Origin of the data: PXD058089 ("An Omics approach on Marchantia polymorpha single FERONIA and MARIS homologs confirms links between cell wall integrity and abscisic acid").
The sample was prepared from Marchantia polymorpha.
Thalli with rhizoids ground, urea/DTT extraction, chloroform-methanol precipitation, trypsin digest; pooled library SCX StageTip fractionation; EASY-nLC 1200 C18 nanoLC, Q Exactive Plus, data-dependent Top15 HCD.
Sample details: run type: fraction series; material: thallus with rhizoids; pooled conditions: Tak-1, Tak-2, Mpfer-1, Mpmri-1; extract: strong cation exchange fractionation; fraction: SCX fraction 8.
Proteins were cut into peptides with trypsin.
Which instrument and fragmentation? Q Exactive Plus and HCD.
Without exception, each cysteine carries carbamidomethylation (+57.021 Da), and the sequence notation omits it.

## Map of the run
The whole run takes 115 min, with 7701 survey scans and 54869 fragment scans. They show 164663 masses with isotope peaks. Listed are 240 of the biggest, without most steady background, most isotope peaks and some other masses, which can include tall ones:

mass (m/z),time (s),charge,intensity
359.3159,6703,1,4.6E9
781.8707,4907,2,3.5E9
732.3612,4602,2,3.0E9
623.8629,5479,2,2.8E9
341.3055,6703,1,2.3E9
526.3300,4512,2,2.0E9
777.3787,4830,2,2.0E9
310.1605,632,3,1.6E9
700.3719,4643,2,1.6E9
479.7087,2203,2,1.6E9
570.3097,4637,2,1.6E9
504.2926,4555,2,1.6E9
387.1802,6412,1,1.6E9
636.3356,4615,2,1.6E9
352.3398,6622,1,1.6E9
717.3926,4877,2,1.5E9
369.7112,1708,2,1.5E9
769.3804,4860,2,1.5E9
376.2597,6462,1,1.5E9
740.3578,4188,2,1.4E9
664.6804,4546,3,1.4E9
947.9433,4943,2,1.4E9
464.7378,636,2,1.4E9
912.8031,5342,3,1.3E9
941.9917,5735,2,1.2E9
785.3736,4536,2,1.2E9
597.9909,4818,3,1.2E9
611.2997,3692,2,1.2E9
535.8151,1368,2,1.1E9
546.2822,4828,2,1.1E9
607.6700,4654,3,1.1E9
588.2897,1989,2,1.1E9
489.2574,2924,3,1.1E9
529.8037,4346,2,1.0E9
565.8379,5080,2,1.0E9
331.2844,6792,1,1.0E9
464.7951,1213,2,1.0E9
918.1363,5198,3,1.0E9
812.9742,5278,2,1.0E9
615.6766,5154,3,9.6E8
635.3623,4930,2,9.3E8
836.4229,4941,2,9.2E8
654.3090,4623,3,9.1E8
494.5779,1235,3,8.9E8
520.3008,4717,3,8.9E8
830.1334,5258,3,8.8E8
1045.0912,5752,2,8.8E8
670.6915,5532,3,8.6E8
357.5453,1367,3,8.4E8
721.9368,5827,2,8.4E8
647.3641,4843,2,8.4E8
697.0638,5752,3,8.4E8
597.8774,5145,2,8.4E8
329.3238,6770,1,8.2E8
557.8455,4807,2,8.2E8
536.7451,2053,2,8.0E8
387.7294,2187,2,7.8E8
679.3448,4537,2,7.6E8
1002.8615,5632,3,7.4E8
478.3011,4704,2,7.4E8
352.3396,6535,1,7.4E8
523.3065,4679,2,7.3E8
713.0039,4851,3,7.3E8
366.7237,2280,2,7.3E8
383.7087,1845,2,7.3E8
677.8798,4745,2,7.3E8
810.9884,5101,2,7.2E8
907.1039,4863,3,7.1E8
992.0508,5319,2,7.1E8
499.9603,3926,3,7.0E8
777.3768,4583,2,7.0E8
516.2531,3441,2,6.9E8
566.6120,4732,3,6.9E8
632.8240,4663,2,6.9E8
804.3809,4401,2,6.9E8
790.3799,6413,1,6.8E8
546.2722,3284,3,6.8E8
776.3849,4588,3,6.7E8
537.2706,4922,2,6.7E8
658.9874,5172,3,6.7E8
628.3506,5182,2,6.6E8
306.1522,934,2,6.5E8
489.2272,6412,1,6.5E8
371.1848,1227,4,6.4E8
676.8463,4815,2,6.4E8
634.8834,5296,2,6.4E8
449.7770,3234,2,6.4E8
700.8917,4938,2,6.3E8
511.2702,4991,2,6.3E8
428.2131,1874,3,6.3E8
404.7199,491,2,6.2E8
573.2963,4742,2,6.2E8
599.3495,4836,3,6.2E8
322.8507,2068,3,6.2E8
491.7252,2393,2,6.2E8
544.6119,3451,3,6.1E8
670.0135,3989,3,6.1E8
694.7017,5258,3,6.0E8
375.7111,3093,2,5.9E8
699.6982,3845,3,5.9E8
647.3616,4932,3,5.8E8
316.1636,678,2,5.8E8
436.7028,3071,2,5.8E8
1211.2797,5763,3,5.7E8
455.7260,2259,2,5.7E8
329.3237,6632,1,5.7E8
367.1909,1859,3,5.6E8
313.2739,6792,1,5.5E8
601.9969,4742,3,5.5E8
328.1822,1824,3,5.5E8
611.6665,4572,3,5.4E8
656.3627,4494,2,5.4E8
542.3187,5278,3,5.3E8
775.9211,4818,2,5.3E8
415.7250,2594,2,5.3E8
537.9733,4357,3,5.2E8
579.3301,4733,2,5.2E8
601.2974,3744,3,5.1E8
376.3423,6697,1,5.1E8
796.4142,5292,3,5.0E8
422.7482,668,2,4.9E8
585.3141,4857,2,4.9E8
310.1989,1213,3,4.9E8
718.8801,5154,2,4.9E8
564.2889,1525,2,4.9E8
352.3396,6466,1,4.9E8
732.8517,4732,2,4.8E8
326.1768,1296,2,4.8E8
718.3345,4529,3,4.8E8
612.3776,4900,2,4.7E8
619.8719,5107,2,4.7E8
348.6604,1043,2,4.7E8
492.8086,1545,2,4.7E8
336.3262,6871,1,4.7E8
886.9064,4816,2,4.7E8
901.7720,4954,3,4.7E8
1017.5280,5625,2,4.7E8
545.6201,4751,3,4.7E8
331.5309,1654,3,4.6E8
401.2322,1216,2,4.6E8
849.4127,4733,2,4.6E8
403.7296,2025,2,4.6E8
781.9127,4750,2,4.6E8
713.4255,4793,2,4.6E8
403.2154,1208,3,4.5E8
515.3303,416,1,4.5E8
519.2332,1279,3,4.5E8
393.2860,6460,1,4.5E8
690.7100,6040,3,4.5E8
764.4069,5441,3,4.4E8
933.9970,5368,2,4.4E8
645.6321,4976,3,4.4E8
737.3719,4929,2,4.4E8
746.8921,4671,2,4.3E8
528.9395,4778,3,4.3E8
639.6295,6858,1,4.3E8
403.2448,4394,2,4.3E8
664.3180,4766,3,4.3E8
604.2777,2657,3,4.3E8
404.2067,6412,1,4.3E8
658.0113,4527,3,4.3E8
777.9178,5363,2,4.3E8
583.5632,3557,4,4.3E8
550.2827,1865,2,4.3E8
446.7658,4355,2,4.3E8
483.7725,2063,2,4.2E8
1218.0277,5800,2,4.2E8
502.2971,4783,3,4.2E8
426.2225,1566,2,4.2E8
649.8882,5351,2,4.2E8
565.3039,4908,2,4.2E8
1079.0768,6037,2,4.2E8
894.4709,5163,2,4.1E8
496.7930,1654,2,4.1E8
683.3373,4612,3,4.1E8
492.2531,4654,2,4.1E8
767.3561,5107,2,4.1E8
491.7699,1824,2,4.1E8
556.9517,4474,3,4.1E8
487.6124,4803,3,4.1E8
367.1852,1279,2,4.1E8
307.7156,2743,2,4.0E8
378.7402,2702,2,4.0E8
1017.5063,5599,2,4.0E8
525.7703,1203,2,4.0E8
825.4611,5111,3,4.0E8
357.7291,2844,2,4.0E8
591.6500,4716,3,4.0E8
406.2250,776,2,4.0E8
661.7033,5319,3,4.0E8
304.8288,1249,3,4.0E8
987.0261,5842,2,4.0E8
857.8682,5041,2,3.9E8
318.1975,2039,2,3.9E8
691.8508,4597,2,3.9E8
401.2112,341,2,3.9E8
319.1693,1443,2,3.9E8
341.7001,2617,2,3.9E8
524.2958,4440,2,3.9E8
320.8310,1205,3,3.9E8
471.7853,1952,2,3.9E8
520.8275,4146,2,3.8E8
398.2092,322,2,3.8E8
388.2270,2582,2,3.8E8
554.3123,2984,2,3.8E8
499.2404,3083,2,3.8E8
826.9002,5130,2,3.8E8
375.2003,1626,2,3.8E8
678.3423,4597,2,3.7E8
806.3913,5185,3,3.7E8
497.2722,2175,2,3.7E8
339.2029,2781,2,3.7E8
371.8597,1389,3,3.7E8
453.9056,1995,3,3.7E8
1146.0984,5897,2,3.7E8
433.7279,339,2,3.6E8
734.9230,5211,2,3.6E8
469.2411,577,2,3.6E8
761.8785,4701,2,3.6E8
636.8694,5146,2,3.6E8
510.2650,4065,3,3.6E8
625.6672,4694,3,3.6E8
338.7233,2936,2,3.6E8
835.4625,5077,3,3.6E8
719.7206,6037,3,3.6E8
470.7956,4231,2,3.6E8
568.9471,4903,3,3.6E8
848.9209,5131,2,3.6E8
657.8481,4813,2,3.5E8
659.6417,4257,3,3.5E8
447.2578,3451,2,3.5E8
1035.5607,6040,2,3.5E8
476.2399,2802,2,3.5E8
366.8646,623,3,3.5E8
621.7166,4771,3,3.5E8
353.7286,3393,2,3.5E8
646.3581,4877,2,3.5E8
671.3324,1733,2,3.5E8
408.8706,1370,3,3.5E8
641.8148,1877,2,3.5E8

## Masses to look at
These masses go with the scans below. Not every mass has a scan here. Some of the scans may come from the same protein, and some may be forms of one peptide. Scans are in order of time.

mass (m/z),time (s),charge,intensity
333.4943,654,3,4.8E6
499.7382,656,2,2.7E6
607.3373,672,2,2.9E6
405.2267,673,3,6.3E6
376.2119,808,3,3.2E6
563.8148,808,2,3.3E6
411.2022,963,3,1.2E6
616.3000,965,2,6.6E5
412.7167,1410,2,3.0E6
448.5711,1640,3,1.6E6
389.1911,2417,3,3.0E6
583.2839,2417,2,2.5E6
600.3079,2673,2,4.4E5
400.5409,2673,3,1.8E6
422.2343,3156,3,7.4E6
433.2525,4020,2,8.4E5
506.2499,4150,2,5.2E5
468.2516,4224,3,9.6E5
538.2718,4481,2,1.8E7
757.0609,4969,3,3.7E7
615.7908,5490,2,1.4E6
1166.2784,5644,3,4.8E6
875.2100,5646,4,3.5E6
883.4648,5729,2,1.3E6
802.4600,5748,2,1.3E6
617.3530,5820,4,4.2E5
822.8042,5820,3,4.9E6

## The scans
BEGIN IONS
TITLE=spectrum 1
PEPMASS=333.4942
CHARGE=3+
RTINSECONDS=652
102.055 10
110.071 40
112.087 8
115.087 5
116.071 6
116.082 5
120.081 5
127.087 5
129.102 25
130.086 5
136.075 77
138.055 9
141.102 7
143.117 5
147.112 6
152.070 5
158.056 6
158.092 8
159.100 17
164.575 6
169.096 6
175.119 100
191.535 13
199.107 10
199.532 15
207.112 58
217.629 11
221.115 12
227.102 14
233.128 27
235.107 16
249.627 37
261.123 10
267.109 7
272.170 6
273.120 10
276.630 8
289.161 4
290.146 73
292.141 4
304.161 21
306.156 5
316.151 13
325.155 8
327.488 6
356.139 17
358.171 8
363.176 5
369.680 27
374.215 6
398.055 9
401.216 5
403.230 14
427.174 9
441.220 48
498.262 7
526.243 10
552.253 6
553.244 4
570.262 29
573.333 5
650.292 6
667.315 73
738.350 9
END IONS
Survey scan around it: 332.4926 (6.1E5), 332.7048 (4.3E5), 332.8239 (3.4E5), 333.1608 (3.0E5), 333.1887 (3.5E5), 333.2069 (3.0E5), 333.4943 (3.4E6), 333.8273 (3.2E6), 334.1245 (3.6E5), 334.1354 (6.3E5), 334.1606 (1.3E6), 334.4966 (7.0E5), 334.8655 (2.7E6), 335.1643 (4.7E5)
Call: PYAPEHER 0.99
Protein: Clathrin/coatomer adaptor adaptin-like N-terminal domain-containing protein (Mp_4g10170, A0AAF6B8C6)
Explained peaks:
y1 175.119
imm Y 136.075
y5 667.315
int. YA-CO 207.112
y3 441.220
imm H 110.071
y4 570.262
a2 233.128
y6 2+ 369.680
y2 304.161
int. YA 235.107
int. PE 227.102
y3 2+ 221.115
imm E 102.055
b2 261.123
int. PE-CO 199.107
y6 738.350
imm R-NH3 112.087
y4-H2O 2+ 276.630
y1-NH3 158.092
y5-H2O 2+ 325.155
int. AP-CO 141.102
int. EH 267.109
precursor-H2O 3+ 327.488
y4-H2O 552.253
int. AP 169.096
y5-NH3 650.292

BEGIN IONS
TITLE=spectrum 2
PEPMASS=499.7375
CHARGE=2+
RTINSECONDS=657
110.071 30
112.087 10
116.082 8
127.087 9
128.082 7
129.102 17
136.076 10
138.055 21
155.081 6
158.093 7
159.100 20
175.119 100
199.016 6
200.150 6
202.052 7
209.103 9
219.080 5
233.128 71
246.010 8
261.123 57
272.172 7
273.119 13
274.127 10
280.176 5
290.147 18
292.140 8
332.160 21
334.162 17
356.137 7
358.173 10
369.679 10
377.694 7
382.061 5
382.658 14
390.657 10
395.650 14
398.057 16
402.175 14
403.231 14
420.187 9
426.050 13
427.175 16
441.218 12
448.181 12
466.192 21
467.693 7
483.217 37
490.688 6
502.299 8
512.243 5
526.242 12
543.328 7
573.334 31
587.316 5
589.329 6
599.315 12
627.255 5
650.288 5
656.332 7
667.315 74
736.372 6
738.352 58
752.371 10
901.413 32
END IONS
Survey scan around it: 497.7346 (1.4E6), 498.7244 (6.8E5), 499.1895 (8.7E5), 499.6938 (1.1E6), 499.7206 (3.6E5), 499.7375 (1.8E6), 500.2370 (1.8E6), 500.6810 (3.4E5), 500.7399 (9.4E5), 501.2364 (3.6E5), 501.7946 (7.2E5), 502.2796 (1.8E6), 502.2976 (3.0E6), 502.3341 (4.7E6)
Same neutral mass as scan 1, in a different charge state and at about the same time. Recurring here: that scan's b2, y1, y3, y5, y6 and y6 2+.
Call: PYAPEHER 0.98
Protein: Clathrin/coatomer adaptor adaptin-like N-terminal domain-containing protein (Mp_4g10170, A0AAF6B8C6)
Explained peaks:
y1 175.119
y5 667.315
a2 233.128
y6 738.352
b2 261.123
y7 901.413
imm H 110.071
b3 332.160
y5 2+ 334.162
y3 441.218
imm R-NH3 112.087
imm Y 136.076
y6 2+ 369.679
y1-NH3 158.093
y5-NH3 650.288

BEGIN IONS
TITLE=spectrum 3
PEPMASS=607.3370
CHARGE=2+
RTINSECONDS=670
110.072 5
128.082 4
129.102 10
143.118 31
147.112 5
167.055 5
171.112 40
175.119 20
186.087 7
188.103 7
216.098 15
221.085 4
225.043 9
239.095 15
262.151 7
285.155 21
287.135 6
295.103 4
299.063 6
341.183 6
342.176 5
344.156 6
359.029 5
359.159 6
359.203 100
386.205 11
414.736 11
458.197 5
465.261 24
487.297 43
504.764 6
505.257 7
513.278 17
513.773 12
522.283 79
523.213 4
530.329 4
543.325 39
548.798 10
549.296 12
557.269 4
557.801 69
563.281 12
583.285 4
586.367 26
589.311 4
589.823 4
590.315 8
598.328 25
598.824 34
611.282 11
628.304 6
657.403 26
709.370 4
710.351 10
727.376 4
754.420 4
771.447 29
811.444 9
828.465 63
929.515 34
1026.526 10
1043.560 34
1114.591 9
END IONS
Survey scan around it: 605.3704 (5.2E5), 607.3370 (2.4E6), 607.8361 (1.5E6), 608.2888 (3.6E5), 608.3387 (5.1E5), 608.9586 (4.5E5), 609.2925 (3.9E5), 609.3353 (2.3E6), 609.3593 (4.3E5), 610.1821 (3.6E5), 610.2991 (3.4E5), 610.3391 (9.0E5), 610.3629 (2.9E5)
Call: VANTGNAVKPSR 0.99
Protein: Clathrin/coatomer adaptor adaptin-like N-terminal domain-containing protein (Mp_4g10170, A0AAF6B8C6)
Explained peaks:
y3 359.203
y10 2+ 522.283
y11 2+ 557.801
y8 828.465
y4 487.297
b2 171.112
y9 929.515
y10 1043.560
precursor-NH3 2+ 598.824
a2 143.118
y7 771.447
y6 657.403
y5 586.367
precursor-H2O 2+ 598.328
y9 2+ 465.261
b3 285.155
y1 175.119
y10-H2O 2+ 513.278
int. NT 216.098
y10-NH3 2+ 513.773
y11-H2O 2+ isotope 549.296
y8 2+ 414.736
b7-NH3 611.282
b4 386.205
b8-NH3 710.351
y10-NH3 1026.526
y11-H2O 2+ 548.798
y8-NH3 811.444
y11 1114.591
y2 262.151
int. NT-CO 188.103
int. AN 186.087
int. ANT 287.135
b7 628.304
int. ANTG 344.156
y3-NH3 342.176
b6 557.269
b8 727.376
y7-NH3 754.420
b8-H2O 709.370

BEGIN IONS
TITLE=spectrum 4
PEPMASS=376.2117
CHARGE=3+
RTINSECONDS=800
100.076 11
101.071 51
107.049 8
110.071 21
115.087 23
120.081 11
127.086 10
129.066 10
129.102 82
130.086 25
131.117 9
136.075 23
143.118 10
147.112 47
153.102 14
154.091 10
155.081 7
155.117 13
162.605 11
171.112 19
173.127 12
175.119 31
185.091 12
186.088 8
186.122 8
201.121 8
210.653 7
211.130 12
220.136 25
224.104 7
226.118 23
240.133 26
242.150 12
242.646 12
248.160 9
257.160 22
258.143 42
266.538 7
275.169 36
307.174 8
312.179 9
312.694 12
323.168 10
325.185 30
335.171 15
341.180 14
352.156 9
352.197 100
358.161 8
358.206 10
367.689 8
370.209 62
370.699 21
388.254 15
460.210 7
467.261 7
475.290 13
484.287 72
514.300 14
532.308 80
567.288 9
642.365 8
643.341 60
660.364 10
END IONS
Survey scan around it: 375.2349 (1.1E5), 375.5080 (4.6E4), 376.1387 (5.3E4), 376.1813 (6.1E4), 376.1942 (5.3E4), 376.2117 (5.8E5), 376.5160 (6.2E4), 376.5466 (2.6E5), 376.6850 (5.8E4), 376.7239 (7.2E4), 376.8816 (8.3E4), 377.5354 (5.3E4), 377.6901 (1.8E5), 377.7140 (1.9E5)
Call: KGPSPQGSLQK 0.99
Protein: Clathrin/coatomer adaptor adaptin-like N-terminal domain-containing protein (Mp_4g10170, A0AAF6B8C6)
Explained peaks:
b4-H2O 352.197
y1-H2O 129.102
y5 532.308
b4 370.209
y6-NH3 643.341
imm Q 101.071
y1 147.112
y2-NH3 258.143
y2 275.169
y1-NH3 130.086
int. PQ 226.118
y2-H2O 257.160
y7-NH3 2+ 370.699
y3 388.254
y5-H2O 514.300
y4 475.290
int. SL-CO 173.127
int. LQ 242.150
int. PS 185.091
y6 660.364
int. GP-CO 127.086
int. SL 201.121
int. QG 186.088
b2 186.122
b5 467.261
int. GP 155.081

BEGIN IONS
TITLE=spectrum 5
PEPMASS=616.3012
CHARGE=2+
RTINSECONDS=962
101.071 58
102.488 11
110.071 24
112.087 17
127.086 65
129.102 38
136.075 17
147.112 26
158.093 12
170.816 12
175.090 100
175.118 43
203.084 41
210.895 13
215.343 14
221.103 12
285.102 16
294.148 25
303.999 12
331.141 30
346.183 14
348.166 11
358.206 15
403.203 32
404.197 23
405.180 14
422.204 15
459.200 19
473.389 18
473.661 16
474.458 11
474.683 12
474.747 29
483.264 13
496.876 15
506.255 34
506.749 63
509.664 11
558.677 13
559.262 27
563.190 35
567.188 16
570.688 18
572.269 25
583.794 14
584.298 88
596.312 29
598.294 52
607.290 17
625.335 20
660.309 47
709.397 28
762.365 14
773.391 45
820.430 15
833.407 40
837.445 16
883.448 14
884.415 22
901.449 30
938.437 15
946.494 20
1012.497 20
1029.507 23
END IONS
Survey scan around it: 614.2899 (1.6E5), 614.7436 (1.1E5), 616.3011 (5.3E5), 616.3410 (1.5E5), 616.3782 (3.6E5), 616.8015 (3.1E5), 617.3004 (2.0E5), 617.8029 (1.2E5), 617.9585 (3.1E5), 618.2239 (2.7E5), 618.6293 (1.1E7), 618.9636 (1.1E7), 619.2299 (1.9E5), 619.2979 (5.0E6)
Call: AMQQLTHQM(+15.99)K 0.99
Protein: Uncharacterized protein (AXG93_3960s1200, A0A176VH24)
Explained peaks:
a2 175.090
precursor-CH4SO 2+ 584.298
y8-NH3 2+ 506.749
imm Q 101.071
y5 660.309
y6 773.391
b2 203.084
y1-H2O 129.102
y8-H2O 2+ 506.255
y7 901.449
b3 331.141
y5-CH4SO 596.312
y6-CH4SO 709.397
y4 559.262
y1 147.112
y9-NH3 2+ 572.269
y2 294.148
imm H 110.071
y8 1029.507
y3-H2O 404.197
b4 459.200
precursor-H2O 2+ 607.290
b8 938.437
y3-CH4SO 358.206
y3 422.204
y7-H2O 883.448
y3-NH3 405.180

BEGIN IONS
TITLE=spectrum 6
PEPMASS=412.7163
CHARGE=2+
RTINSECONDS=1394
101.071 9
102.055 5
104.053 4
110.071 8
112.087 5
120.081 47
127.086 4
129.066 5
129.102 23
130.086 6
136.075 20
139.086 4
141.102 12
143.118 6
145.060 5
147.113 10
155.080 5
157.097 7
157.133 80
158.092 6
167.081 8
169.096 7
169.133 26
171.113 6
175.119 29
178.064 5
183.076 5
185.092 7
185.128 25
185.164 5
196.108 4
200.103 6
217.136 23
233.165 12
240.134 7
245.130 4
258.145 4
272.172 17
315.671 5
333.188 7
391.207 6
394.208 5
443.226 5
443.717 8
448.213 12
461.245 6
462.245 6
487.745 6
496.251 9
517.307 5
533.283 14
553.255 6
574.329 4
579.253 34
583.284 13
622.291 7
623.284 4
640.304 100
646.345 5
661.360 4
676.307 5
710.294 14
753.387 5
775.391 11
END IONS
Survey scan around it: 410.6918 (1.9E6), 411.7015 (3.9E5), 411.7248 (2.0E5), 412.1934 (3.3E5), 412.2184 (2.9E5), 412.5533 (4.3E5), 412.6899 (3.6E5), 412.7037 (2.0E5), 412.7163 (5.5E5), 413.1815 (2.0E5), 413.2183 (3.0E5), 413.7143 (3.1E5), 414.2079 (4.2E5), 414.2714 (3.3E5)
Call: ALGSYASR 0.99
Protein: NAD(P)-binding domain-containing protein (MARPO_0110s0021, A0A2R6WCF6)
Explained peaks:
y6 640.304
a2 157.133
y1 175.119
b2 185.128
imm Y 136.075
y5 583.284
y4 496.251
y3 333.188
int. LGS-H2O 240.134
y6-H2O 622.291
y1-NH3 158.092
imm R-NH3 112.087
y7 753.387
int. LGS 258.145

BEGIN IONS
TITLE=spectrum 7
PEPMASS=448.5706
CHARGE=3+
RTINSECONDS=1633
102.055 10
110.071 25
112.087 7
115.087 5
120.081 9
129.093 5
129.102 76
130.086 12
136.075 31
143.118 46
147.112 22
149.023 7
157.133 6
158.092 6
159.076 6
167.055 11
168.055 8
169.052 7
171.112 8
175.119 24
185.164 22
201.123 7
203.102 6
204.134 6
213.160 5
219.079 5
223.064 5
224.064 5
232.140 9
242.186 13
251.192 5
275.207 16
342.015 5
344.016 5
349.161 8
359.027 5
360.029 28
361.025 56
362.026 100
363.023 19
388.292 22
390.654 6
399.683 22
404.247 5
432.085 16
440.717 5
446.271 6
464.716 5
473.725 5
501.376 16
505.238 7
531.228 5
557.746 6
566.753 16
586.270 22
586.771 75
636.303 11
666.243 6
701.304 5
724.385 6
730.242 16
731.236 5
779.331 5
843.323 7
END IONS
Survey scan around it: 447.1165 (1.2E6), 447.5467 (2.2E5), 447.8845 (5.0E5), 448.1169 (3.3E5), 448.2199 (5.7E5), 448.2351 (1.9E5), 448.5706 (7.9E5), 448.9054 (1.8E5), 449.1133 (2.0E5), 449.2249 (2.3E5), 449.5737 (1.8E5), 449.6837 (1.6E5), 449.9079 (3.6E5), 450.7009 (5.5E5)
Call: M(+15.99)THDDNLLLKK 0.80 or something else 0.20
Protein: Clathrin/coatomer adaptor adaptin-like N-terminal domain-containing protein (Mp_4g10170, A0AAF6B8C6), if the peptide is right
Explained peaks:
y1-H2O 129.102
imm H 110.071
y1 147.112
y3 388.292
y4 501.376
b6 730.242
y2 275.207
y1-NH3 130.086
b7 843.323
b6-CH4SO 666.243
y4 2+ 251.192
b7-CH4SO 779.331

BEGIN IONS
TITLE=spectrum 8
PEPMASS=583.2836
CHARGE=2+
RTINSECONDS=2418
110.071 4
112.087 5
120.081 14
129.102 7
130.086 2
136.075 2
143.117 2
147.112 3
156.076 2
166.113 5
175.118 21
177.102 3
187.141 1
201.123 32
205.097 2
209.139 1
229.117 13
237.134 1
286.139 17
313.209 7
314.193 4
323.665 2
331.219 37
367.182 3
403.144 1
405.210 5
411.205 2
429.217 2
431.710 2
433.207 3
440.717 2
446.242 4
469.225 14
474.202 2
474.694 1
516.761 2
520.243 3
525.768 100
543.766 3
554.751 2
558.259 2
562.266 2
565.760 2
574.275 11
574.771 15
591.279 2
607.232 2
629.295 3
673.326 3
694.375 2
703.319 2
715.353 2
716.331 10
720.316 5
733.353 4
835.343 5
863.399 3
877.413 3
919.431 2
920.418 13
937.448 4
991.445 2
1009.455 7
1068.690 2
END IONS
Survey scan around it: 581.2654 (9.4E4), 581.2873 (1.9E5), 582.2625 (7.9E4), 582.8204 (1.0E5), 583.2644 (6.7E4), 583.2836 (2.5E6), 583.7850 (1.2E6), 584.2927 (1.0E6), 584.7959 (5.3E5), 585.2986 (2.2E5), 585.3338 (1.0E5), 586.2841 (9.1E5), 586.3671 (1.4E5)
Call: DLGFSAEDRR 0.99
Protein: Adenylyl-sulfate kinase (AXG93_1774s1240, A0A176W1S9)
Explained peaks:
y9 2+ 525.768
y2 331.219
a2 201.123
y1 175.118
b3 286.139
precursor-NH3 2+ 574.771
imm F 120.081
y8 2+ 469.225
b2 229.117
y8-NH3 920.418
precursor-H2O 2+ 574.275
y6-NH3 716.331
y2-H2O 313.209
b8 835.343
imm R-NH3 112.087
b7 720.316
a4 405.210
y8 937.448
y3 446.242
y6 733.353
y2-NH3 314.193
y7-NH3 863.399
y6 2+ 367.182
y5-NH3 629.295
b4 433.207
b5 520.243
int. GF-CO 177.102
y7 2+ 440.717
b9 991.445
b6 591.279
y9-H2O 2+ 516.761
int. GF 205.097
y5 2+ 323.665
y3-NH3 429.217
y7-H2O 2+ 431.710
y8-H2O 919.431
y4-NH3 558.259
int. SAED 403.144

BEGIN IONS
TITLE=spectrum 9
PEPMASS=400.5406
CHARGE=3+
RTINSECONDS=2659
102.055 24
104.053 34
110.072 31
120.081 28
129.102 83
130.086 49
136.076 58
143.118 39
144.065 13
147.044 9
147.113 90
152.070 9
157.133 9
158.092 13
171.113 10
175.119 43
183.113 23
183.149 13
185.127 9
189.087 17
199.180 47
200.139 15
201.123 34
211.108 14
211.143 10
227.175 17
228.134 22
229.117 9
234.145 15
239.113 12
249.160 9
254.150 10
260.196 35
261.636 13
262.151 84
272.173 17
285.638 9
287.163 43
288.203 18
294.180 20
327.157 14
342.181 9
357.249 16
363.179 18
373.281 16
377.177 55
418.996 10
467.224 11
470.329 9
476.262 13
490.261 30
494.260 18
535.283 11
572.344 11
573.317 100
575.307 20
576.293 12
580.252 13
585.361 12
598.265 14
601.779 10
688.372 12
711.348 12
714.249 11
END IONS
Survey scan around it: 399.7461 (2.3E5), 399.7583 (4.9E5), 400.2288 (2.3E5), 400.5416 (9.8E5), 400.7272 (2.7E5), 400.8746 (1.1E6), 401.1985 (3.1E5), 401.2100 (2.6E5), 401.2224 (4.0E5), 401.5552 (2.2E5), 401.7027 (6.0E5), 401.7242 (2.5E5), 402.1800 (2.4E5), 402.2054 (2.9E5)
Call: MTHDDNLLLK 0.90
Protein: Clathrin/coatomer adaptor adaptin-like N-terminal domain-containing protein (Mp_4g10170, A0AAF6B8C6)
Explained peaks:
y1 147.113
y1-H2O 129.102
y1-NH3 130.086
y2 260.196
imm M 104.053
imm H 110.072
y3 373.281
b6 714.249

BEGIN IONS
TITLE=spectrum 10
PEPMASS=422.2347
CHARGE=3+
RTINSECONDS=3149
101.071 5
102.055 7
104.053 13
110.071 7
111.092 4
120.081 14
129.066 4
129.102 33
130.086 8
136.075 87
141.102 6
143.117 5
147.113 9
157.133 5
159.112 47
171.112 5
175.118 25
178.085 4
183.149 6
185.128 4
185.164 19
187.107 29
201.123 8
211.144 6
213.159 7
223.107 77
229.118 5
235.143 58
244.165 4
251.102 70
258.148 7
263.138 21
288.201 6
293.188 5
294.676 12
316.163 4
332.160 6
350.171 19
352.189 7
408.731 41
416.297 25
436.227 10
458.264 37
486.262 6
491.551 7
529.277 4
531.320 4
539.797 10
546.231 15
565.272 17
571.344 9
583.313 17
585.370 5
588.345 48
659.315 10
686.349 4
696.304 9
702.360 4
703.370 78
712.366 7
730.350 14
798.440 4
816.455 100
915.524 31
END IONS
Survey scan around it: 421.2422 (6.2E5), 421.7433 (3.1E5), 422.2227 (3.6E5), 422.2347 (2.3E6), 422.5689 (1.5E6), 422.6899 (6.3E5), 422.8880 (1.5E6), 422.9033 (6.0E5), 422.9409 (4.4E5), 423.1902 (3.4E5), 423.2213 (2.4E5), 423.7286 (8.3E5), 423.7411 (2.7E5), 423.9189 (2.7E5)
Call: VSYVLDGDKIR 0.99
Protein: Adenylyl-sulfate kinase (AXG93_1774s1240, A0A176W1S9)
Explained peaks:
y7 816.455
imm Y 136.075
y6 703.370
int. SY-CO 223.107
int. SY 251.102
int. YV-CO 235.143
y5 588.345
a2 159.112
y7 2+ 408.731
y8 2+ 458.264
y8 915.524
b2 187.107
y1 175.118
y3 416.297
int. YV 263.138
b3 350.171
int. VL-CO 185.164
y10 2+ 583.313
y5 2+ 294.676
y9 2+ 539.797
int. LD-CO 201.123
int. VL 213.159
y6 2+ 352.189
y2 288.201
b3-H2O 332.160
int. LD 229.118
y7-H2O 798.440
y6-NH3 686.349
y4 531.320

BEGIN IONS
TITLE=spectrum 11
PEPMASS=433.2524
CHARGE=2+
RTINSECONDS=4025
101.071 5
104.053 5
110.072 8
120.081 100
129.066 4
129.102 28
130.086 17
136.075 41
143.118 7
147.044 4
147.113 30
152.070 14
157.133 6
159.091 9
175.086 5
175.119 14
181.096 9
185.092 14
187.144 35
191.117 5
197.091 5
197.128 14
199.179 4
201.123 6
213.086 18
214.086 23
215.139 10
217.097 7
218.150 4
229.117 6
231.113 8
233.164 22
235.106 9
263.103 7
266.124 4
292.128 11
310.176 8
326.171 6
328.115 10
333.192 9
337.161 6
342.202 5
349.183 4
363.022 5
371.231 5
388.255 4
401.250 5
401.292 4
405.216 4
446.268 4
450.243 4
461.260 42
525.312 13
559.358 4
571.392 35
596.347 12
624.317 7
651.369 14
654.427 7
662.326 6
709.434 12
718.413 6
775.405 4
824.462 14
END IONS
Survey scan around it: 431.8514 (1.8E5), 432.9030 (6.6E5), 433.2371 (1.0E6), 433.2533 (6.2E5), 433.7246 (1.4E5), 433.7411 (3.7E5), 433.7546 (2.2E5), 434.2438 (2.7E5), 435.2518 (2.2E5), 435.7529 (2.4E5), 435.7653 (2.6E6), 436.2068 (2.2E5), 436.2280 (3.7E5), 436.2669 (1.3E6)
Call: TLDLLYK 0.80 or something else 0.20
Protein: Clathrin/coatomer adaptor adaptin-like N-terminal domain-containing protein (Mp_4g10170, A0AAF6B8C6), if the peptide is right
Explained peaks:
imm Y 136.075
a2 187.144
y1 147.113
y1-H2O 129.102
y1-NH3 130.086
y5 651.369
b2-H2O 197.128
b2 215.139
y2 310.176
int. LDL 342.202
Further peaks fit a co-eluting peptide: IFDPDLAHQLK, 3+, precursor 432.90. Ions: y3 388.255, y4 525.312, y5 596.347, y6 709.434, y7 824.462

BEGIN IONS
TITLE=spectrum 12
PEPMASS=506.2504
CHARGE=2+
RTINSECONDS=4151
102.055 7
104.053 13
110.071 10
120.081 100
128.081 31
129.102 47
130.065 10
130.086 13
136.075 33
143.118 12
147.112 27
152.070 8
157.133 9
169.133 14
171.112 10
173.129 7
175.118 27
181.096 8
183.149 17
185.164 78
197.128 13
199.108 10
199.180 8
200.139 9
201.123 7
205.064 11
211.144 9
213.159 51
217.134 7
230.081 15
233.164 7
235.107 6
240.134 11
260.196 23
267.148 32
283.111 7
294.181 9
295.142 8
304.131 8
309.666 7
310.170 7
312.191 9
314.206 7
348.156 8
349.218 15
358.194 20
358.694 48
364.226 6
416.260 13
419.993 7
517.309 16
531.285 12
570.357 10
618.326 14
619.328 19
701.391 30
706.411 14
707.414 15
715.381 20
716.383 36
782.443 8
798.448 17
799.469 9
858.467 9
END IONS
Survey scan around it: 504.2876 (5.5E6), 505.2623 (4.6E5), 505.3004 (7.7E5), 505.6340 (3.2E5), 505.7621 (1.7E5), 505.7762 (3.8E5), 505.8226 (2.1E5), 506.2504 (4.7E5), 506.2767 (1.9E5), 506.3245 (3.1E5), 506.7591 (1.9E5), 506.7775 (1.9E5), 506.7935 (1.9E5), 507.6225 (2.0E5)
Call: YM(+15.99)GIDALGR 0.90
Protein: Clathrin/coatomer adaptor adaptin-like N-terminal domain-containing protein (Mp_4g10170, A0AAF6B8C6)
Explained peaks:
imm Y 136.075
y7 701.391
y1 175.118
y4 416.260
imm M 104.053
y5 531.285
b3-CH4SO 304.131
a2 283.111

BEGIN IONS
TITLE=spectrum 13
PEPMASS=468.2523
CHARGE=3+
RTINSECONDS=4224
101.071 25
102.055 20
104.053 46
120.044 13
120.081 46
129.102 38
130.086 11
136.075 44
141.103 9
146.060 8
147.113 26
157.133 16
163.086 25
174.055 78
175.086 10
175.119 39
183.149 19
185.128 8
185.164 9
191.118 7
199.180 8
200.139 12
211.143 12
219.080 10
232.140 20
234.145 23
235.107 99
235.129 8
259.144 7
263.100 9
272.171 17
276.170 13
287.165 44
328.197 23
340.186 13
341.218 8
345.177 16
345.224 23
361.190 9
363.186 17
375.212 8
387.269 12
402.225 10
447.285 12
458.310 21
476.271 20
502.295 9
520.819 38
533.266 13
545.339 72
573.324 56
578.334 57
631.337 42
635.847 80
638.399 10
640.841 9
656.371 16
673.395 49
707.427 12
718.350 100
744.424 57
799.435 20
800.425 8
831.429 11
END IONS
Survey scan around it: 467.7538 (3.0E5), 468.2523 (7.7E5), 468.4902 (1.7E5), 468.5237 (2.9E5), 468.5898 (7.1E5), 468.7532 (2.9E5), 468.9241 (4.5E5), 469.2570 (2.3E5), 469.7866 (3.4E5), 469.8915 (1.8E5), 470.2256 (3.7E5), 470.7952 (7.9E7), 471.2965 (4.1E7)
Call: no reliable match
Part of the spectrum fits: AFRVEDLPIESK, 3+, precursor 468.59. Ions: y1 147.113, y2 234.145, y3 363.186, b3 375.212, y4 476.271, y5 573.324, b6 718.350

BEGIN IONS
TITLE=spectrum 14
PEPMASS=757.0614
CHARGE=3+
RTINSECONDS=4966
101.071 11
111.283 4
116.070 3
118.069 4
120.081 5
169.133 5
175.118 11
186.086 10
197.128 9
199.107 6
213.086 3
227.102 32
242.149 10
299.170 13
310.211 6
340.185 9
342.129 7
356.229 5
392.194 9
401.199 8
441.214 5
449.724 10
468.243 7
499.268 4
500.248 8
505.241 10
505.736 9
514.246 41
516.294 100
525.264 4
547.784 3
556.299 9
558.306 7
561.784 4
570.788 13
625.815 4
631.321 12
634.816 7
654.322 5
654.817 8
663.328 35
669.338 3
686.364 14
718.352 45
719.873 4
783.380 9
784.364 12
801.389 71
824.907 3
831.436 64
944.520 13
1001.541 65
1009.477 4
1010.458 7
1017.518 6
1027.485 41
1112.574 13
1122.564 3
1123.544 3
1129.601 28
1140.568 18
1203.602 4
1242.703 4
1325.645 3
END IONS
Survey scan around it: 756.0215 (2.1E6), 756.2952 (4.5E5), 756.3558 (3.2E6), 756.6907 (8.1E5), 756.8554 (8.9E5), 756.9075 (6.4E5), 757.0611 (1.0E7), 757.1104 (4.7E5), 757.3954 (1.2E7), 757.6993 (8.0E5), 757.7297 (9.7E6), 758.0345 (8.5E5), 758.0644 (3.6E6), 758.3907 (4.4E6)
Call: no reliable match

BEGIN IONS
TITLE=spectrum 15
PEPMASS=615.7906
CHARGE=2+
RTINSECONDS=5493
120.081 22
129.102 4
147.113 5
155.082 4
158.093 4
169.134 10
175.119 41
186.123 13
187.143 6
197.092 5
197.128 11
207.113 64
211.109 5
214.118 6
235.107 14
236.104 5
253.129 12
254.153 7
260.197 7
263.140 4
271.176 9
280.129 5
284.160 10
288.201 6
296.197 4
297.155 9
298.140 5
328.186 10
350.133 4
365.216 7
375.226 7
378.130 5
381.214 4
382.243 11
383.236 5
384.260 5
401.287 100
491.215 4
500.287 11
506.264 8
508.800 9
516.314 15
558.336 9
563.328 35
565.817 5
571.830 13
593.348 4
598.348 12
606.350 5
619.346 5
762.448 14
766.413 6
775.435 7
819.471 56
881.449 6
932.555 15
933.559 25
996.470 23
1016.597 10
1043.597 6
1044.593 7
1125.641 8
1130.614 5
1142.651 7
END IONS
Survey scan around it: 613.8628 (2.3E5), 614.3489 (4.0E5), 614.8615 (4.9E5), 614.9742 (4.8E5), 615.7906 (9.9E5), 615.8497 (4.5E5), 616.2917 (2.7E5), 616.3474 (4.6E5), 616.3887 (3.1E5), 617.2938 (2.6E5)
Call: SFDDFLMDLK 0.99
Protein: Uncharacterized protein (AXG93_3960s1200, A0A176VH24)
Explained peaks:
a2 207.113
y8 996.470
imm F 120.081
b2 235.107
y4 506.264
y2 260.197
y3 375.226
y6 766.413
y7 881.449
int. FDD 378.130
y1 147.113
y5 619.346
y1-H2O 129.102
b3 350.133
int. DDFL 491.215

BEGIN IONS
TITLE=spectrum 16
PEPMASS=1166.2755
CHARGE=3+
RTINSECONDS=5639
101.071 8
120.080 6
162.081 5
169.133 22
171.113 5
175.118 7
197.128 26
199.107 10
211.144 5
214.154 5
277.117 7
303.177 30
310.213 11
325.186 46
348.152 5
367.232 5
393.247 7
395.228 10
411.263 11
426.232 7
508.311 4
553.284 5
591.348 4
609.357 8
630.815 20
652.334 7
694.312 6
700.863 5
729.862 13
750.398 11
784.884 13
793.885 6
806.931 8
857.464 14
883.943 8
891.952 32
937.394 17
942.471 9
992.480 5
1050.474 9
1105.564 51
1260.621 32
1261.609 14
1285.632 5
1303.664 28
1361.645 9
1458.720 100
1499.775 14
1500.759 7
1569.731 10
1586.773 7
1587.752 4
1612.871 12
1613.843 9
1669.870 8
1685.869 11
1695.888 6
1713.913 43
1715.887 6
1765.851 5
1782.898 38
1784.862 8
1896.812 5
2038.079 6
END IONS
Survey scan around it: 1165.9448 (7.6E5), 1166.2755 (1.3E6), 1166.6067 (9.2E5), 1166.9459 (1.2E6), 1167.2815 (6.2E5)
Call: FEAYERPVIPTPVLTPVQPTPLINEFEDQR at M+1 0.99
Protein: Clathrin/coatomer adaptor adaptin-like N-terminal domain-containing protein (Mp_4g10170, A0AAF6B8C6)
Explained peaks:
y12 1458.720
b9 1105.564
int. PVQ 325.186
b15 1713.913
y15 1782.898
y15 2+ 891.952
y10 1260.621
y2 303.177
b11 1303.664
int. PV 197.128
int. PV-CO 169.133
y10 2+ 630.815
y7 937.394
b15 2+ 857.464
b13 1499.775
y13-H2O 2+ 784.884
y12 2+ 729.862
b14 1612.871
int. PVI 310.213
b13 2+ 750.398
y13-NH3 1569.731
int. PTPV 395.228
int. PT 199.107
y16 2+ 942.471
y8 1050.474
b14 2+ 806.931
int. PTPVLT 609.357
imm Q 101.071
b11 2+ 652.334
int. TPVQ 426.232
y13 1586.773
y1 175.118
b2 277.117
y13 2+ 793.885
y5 694.312
imm F 120.080
b15-H2O 1695.888
b18 2038.079
int. PT-CO 171.113
b9 2+ 553.284
b8 992.480
y15-NH3 1765.851
int. IP 211.144
b12 2+ 700.863
b3 348.152
int. PVIPT 508.311

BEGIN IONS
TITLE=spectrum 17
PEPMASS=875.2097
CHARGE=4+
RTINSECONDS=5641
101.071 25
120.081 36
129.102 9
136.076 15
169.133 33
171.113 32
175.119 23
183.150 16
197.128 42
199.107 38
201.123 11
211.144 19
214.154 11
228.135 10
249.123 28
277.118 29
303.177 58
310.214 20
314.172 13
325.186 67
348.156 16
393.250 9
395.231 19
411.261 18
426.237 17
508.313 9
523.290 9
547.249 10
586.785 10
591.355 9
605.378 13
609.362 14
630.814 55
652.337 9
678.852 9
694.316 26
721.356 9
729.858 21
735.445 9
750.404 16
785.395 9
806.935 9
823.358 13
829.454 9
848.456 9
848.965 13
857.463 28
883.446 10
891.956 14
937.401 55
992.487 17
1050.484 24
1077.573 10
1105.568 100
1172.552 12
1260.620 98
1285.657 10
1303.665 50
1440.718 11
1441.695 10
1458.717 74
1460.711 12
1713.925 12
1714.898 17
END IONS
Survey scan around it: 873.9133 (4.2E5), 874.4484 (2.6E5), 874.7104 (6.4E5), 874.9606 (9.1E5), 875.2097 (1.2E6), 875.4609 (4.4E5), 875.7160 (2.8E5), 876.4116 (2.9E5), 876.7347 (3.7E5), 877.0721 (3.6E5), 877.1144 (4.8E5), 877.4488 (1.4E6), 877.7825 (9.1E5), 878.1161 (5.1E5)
Call: FEAYERPVIPTPVLTPVQPTPLINEFEDQR at M+2 0.99
Protein: Clathrin/coatomer adaptor adaptin-like N-terminal domain-containing protein (Mp_4g10170, A0AAF6B8C6)
Explained peaks:
b9 1105.568
y10 1260.620
y12 1458.717
int. PVQ 325.186
y2 303.177
y10 2+ 630.814
y7 937.401
b11 1303.665
int. PV 197.128
int. PT 199.107
imm F 120.081
int. PV-CO 169.133
int. PT-CO 171.113
b2 277.118
b15 2+ 857.463
a2 249.123
y5 694.316
imm Q 101.071
y8 1050.484
y1 175.119
y12 2+ 729.858
int. PVI 310.214
int. PTPV 395.231
int. IP 211.144
int. VIPT 411.261
int. TPVQ 426.237
b8 992.487
b3 348.156
int. IP-CO 183.150
b13 2+ 750.404
imm Y 136.076
y15 2+ 891.956
int. PTPVLT 609.362
y6 823.358
b15-H2O 2+ isotope 848.965
b15 1713.925
y12-H2O 1440.718
a9 1077.573
y15-NH3 2+ 883.446
y12-NH3 1441.695
y4 547.249
b11-H2O 1285.657
int. VQ 228.135
y12-NH3 2+ 721.356
b15-H2O 2+ 848.456
b11 2+ 652.337
b14 2+ 806.935
int. PVQPT 523.290
int. PVIPT 508.313

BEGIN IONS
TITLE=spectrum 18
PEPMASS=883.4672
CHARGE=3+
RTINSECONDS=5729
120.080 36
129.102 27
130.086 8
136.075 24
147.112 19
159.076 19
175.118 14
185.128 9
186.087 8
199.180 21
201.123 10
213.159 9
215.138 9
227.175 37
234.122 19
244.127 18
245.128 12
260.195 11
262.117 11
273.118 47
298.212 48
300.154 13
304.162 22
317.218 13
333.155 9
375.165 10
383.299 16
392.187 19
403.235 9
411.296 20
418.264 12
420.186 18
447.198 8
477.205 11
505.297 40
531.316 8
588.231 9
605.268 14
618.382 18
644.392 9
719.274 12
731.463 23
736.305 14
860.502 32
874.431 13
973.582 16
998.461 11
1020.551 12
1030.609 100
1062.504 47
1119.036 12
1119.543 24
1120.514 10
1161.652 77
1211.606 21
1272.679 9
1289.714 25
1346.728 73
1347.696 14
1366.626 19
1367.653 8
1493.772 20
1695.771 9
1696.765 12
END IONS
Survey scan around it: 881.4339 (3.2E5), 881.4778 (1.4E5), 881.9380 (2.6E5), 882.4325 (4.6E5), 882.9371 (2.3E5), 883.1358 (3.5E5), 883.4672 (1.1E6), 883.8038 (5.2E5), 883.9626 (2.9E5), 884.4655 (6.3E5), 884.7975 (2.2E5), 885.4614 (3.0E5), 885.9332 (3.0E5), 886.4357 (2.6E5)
Call: ILALLGAGDKPMSDNMYNVLGDVIK at M+1 0.90
Protein: Clathrin/coatomer adaptor adaptin-like N-terminal domain-containing protein (Mp_4g10170, A0AAF6B8C6)
Explained peaks:
b3 298.212
y20 2+ 1062.504
b2 227.175
y1-H2O 129.102
y21 2+ isotope 1119.543
imm Y 136.075
a2 199.180
b4 411.296
y1 147.112
a4 383.299
y21 2+ 1119.036
y18 2+ 998.461
y2 260.195
y6 644.392
y1-NH3 130.086
int. GAG 186.087
y5 531.316

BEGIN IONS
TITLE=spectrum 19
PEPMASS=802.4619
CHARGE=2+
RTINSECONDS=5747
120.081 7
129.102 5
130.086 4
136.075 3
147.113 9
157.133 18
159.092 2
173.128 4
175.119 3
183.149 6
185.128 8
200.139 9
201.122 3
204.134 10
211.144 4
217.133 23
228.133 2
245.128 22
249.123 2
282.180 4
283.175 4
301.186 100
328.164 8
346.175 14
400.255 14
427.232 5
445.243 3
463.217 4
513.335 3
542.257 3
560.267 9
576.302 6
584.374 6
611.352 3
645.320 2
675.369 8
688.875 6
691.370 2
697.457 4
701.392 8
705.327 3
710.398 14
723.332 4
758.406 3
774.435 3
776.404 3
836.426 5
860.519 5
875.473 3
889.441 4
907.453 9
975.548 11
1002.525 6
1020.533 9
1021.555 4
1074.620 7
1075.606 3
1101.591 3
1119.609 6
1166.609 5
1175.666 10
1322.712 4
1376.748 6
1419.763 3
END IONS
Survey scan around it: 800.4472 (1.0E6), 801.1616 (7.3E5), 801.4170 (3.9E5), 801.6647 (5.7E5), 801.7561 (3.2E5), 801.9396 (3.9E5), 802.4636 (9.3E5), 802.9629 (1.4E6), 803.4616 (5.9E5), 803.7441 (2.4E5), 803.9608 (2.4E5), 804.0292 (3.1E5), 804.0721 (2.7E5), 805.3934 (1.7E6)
Call: ALPFTVDYLALVPGK 0.99
Protein: Peptidase S54 rhomboid domain-containing protein (AXG93_948s1370, A0A176VHV8)
Explained peaks:
y3 301.186
int. PF-CO 217.133
int. PF 245.128
a2 157.133
y13 2+ 710.398
int. PFT 346.175
y4 400.255
y9 975.548
y2 204.134
y11 1175.666
b8 907.453
y1 147.113
int. PFTVD 560.267
b9 1020.533
int. PFT-H2O 328.164
y13-H2O 2+ 701.392
b2 185.128
y10 1074.620
imm F 120.081
int. LP-CO 183.149
b9-H2O 1002.525
y6 584.374
y8 860.519
y1-H2O 129.102
int. LP 211.144
y3-H2O 283.175
int. TV-CO 173.128
b3 282.180
b8-H2O 889.441
int. FTVD 463.217
int. PFTVDY 723.332
y1-NH3 130.086
y7 697.457
int. PFTV 445.243
int. TV 201.122
imm Y 136.075
y5 513.335
b6-H2O 611.352
int. FT 249.123

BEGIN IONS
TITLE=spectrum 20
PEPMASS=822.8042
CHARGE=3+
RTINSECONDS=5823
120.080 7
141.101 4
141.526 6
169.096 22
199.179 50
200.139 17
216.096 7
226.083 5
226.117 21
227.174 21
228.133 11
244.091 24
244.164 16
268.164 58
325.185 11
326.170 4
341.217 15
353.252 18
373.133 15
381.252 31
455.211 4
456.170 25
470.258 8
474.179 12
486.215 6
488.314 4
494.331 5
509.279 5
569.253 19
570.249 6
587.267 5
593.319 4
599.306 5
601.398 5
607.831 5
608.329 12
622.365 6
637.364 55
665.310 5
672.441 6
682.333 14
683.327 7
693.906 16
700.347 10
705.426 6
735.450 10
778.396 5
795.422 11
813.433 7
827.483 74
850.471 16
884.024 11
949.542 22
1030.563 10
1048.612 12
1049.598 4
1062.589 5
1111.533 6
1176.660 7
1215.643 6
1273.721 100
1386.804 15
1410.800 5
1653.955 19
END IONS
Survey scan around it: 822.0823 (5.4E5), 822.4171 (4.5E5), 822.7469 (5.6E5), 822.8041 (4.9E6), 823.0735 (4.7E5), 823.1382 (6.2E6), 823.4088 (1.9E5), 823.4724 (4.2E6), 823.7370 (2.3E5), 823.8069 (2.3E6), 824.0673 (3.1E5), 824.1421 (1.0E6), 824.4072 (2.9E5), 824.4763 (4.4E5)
Call: LINEETIPAVLPQVVDLLQHPK 0.99
Protein: Clathrin/coatomer adaptor adaptin-like N-terminal domain-containing protein (Mp_4g10170, A0AAF6B8C6)
Explained peaks:
y11 1273.721
y15 2+ 827.483
int. PAV 268.164
y11 2+ 637.364
a2 199.179
int. NE 244.091
y8 949.542
int. PA 169.096
b2 227.174
int. PQ 226.117
y15 1653.955
int. IN-CO 200.139
y2 244.164
y7 850.471
y12 2+ 693.906
y12 1386.804
b3 341.217
int. NEE 373.133
b6-H2O 682.333
y9 1048.612
int. NEET 474.179
int. IN 228.133
b7-H2O 795.422
int. PQV 325.185
y16 2+ 884.024
b6 700.347
y6 735.450
b4 470.258
b7 813.433
y10 1176.660
int. NE-CO 216.096
b6-NH3 683.327
y5 622.365
int. INEE 486.215
y4 509.279
int. NE-H2O 226.083
b5 599.306
int. PA-CO 141.101

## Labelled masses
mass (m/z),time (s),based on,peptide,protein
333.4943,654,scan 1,PYAPEHER,Clathrin/coatomer adaptor adaptin-like N-terminal domain-containing protein (A0AAF6B8C6)
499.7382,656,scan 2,PYAPEHER,Clathrin/coatomer adaptor adaptin-like N-terminal domain-containing protein (A0AAF6B8C6)
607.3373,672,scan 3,VANTGNAVKPSR,Clathrin/coatomer adaptor adaptin-like N-terminal domain-containing protein (A0AAF6B8C6)
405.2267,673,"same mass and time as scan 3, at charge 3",VANTGNAVKPSR,Clathrin/coatomer adaptor adaptin-like N-terminal domain-containing protein (A0AAF6B8C6)
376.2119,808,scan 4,KGPSPQGSLQK,Clathrin/coatomer adaptor adaptin-like N-terminal domain-containing protein (A0AAF6B8C6)
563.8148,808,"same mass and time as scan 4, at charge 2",KGPSPQGSLQK,Clathrin/coatomer adaptor adaptin-like N-terminal domain-containing protein (A0AAF6B8C6)
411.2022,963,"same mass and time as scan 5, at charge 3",AMQQLTHQM(+15.99)K,Uncharacterized protein (A0A176VH24)
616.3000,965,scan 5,AMQQLTHQM(+15.99)K,Uncharacterized protein (A0A176VH24)
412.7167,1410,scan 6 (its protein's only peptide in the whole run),ALGSYASR,NAD(P)-binding domain-containing protein (A0A2R6WCF6) (rests on one peptide)
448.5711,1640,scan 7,M(+15.99)THDDNLLLKK (uncertain),"Clathrin/coatomer adaptor adaptin-like N-terminal domain-containing protein (A0AAF6B8C6), if the peptide is right"
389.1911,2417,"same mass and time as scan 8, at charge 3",DLGFSAEDRR,Adenylyl-sulfate kinase (A0A176W1S9)
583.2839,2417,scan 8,DLGFSAEDRR,Adenylyl-sulfate kinase (A0A176W1S9)
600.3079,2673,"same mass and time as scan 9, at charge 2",MTHDDNLLLK,Clathrin/coatomer adaptor adaptin-like N-terminal domain-containing protein (A0AAF6B8C6)
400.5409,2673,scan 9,MTHDDNLLLK,Clathrin/coatomer adaptor adaptin-like N-terminal domain-containing protein (A0AAF6B8C6)
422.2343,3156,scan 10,VSYVLDGDKIR,Adenylyl-sulfate kinase (A0A176W1S9)
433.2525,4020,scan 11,TLDLLYK (uncertain),"Clathrin/coatomer adaptor adaptin-like N-terminal domain-containing protein (A0AAF6B8C6), if the peptide is right"
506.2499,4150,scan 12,YM(+15.99)GIDALGR,Clathrin/coatomer adaptor adaptin-like N-terminal domain-containing protein (A0AAF6B8C6)
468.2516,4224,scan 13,unassigned,-
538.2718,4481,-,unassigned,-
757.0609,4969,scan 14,unassigned,-
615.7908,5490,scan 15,SFDDFLMDLK,Uncharacterized protein (A0A176VH24)
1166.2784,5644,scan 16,FEAYERPVIPTPVLTPVQPTPLINEFEDQR at M+1,Clathrin/coatomer adaptor adaptin-like N-terminal domain-containing protein (A0AAF6B8C6)
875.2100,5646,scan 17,FEAYERPVIPTPVLTPVQPTPLINEFEDQR at M+2,Clathrin/coatomer adaptor adaptin-like N-terminal domain-containing protein (A0AAF6B8C6)
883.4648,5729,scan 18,ILALLGAGDKPMSDNMYNVLGDVIK at M+1,Clathrin/coatomer adaptor adaptin-like N-terminal domain-containing protein (A0AAF6B8C6)
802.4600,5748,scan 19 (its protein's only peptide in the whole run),ALPFTVDYLALVPGK,Peptidase S54 rhomboid domain-containing protein (A0A176VHV8) (rests on one peptide)
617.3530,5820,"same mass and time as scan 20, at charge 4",LINEETIPAVLPQVVDLLQHPK,Clathrin/coatomer adaptor adaptin-like N-terminal domain-containing protein (A0AAF6B8C6)
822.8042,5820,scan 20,LINEETIPAVLPQVVDLLQHPK,Clathrin/coatomer adaptor adaptin-like N-terminal domain-containing protein (A0AAF6B8C6)

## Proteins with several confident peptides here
- Scans 1, 2, 3, 4, 9, 12, 16, 17, 18 and 20: 8 peptides of Clathrin/coatomer adaptor adaptin-like N-terminal domain-containing protein (Mp_4g10170, A0AAF6B8C6). These scans cover residues 81-90, 137-158, 257-281, 331-339, 624-631, 654-683, 798-809 and 957-967 of its 991 residues. Scans 7 and 11 may belong here too.
- Scans 5 and 15: 2 peptides of Uncharacterized protein (AXG93_3960s1200, A0A176VH24). These scans cover residues 207-216 and 255-264 of its 592 residues.
- Scans 8 and 10: 2 peptides of Adenylyl-sulfate kinase (AXG93_1774s1240, A0A176W1S9). These scans cover residues 42-52 and 58-67 of its 283 residues.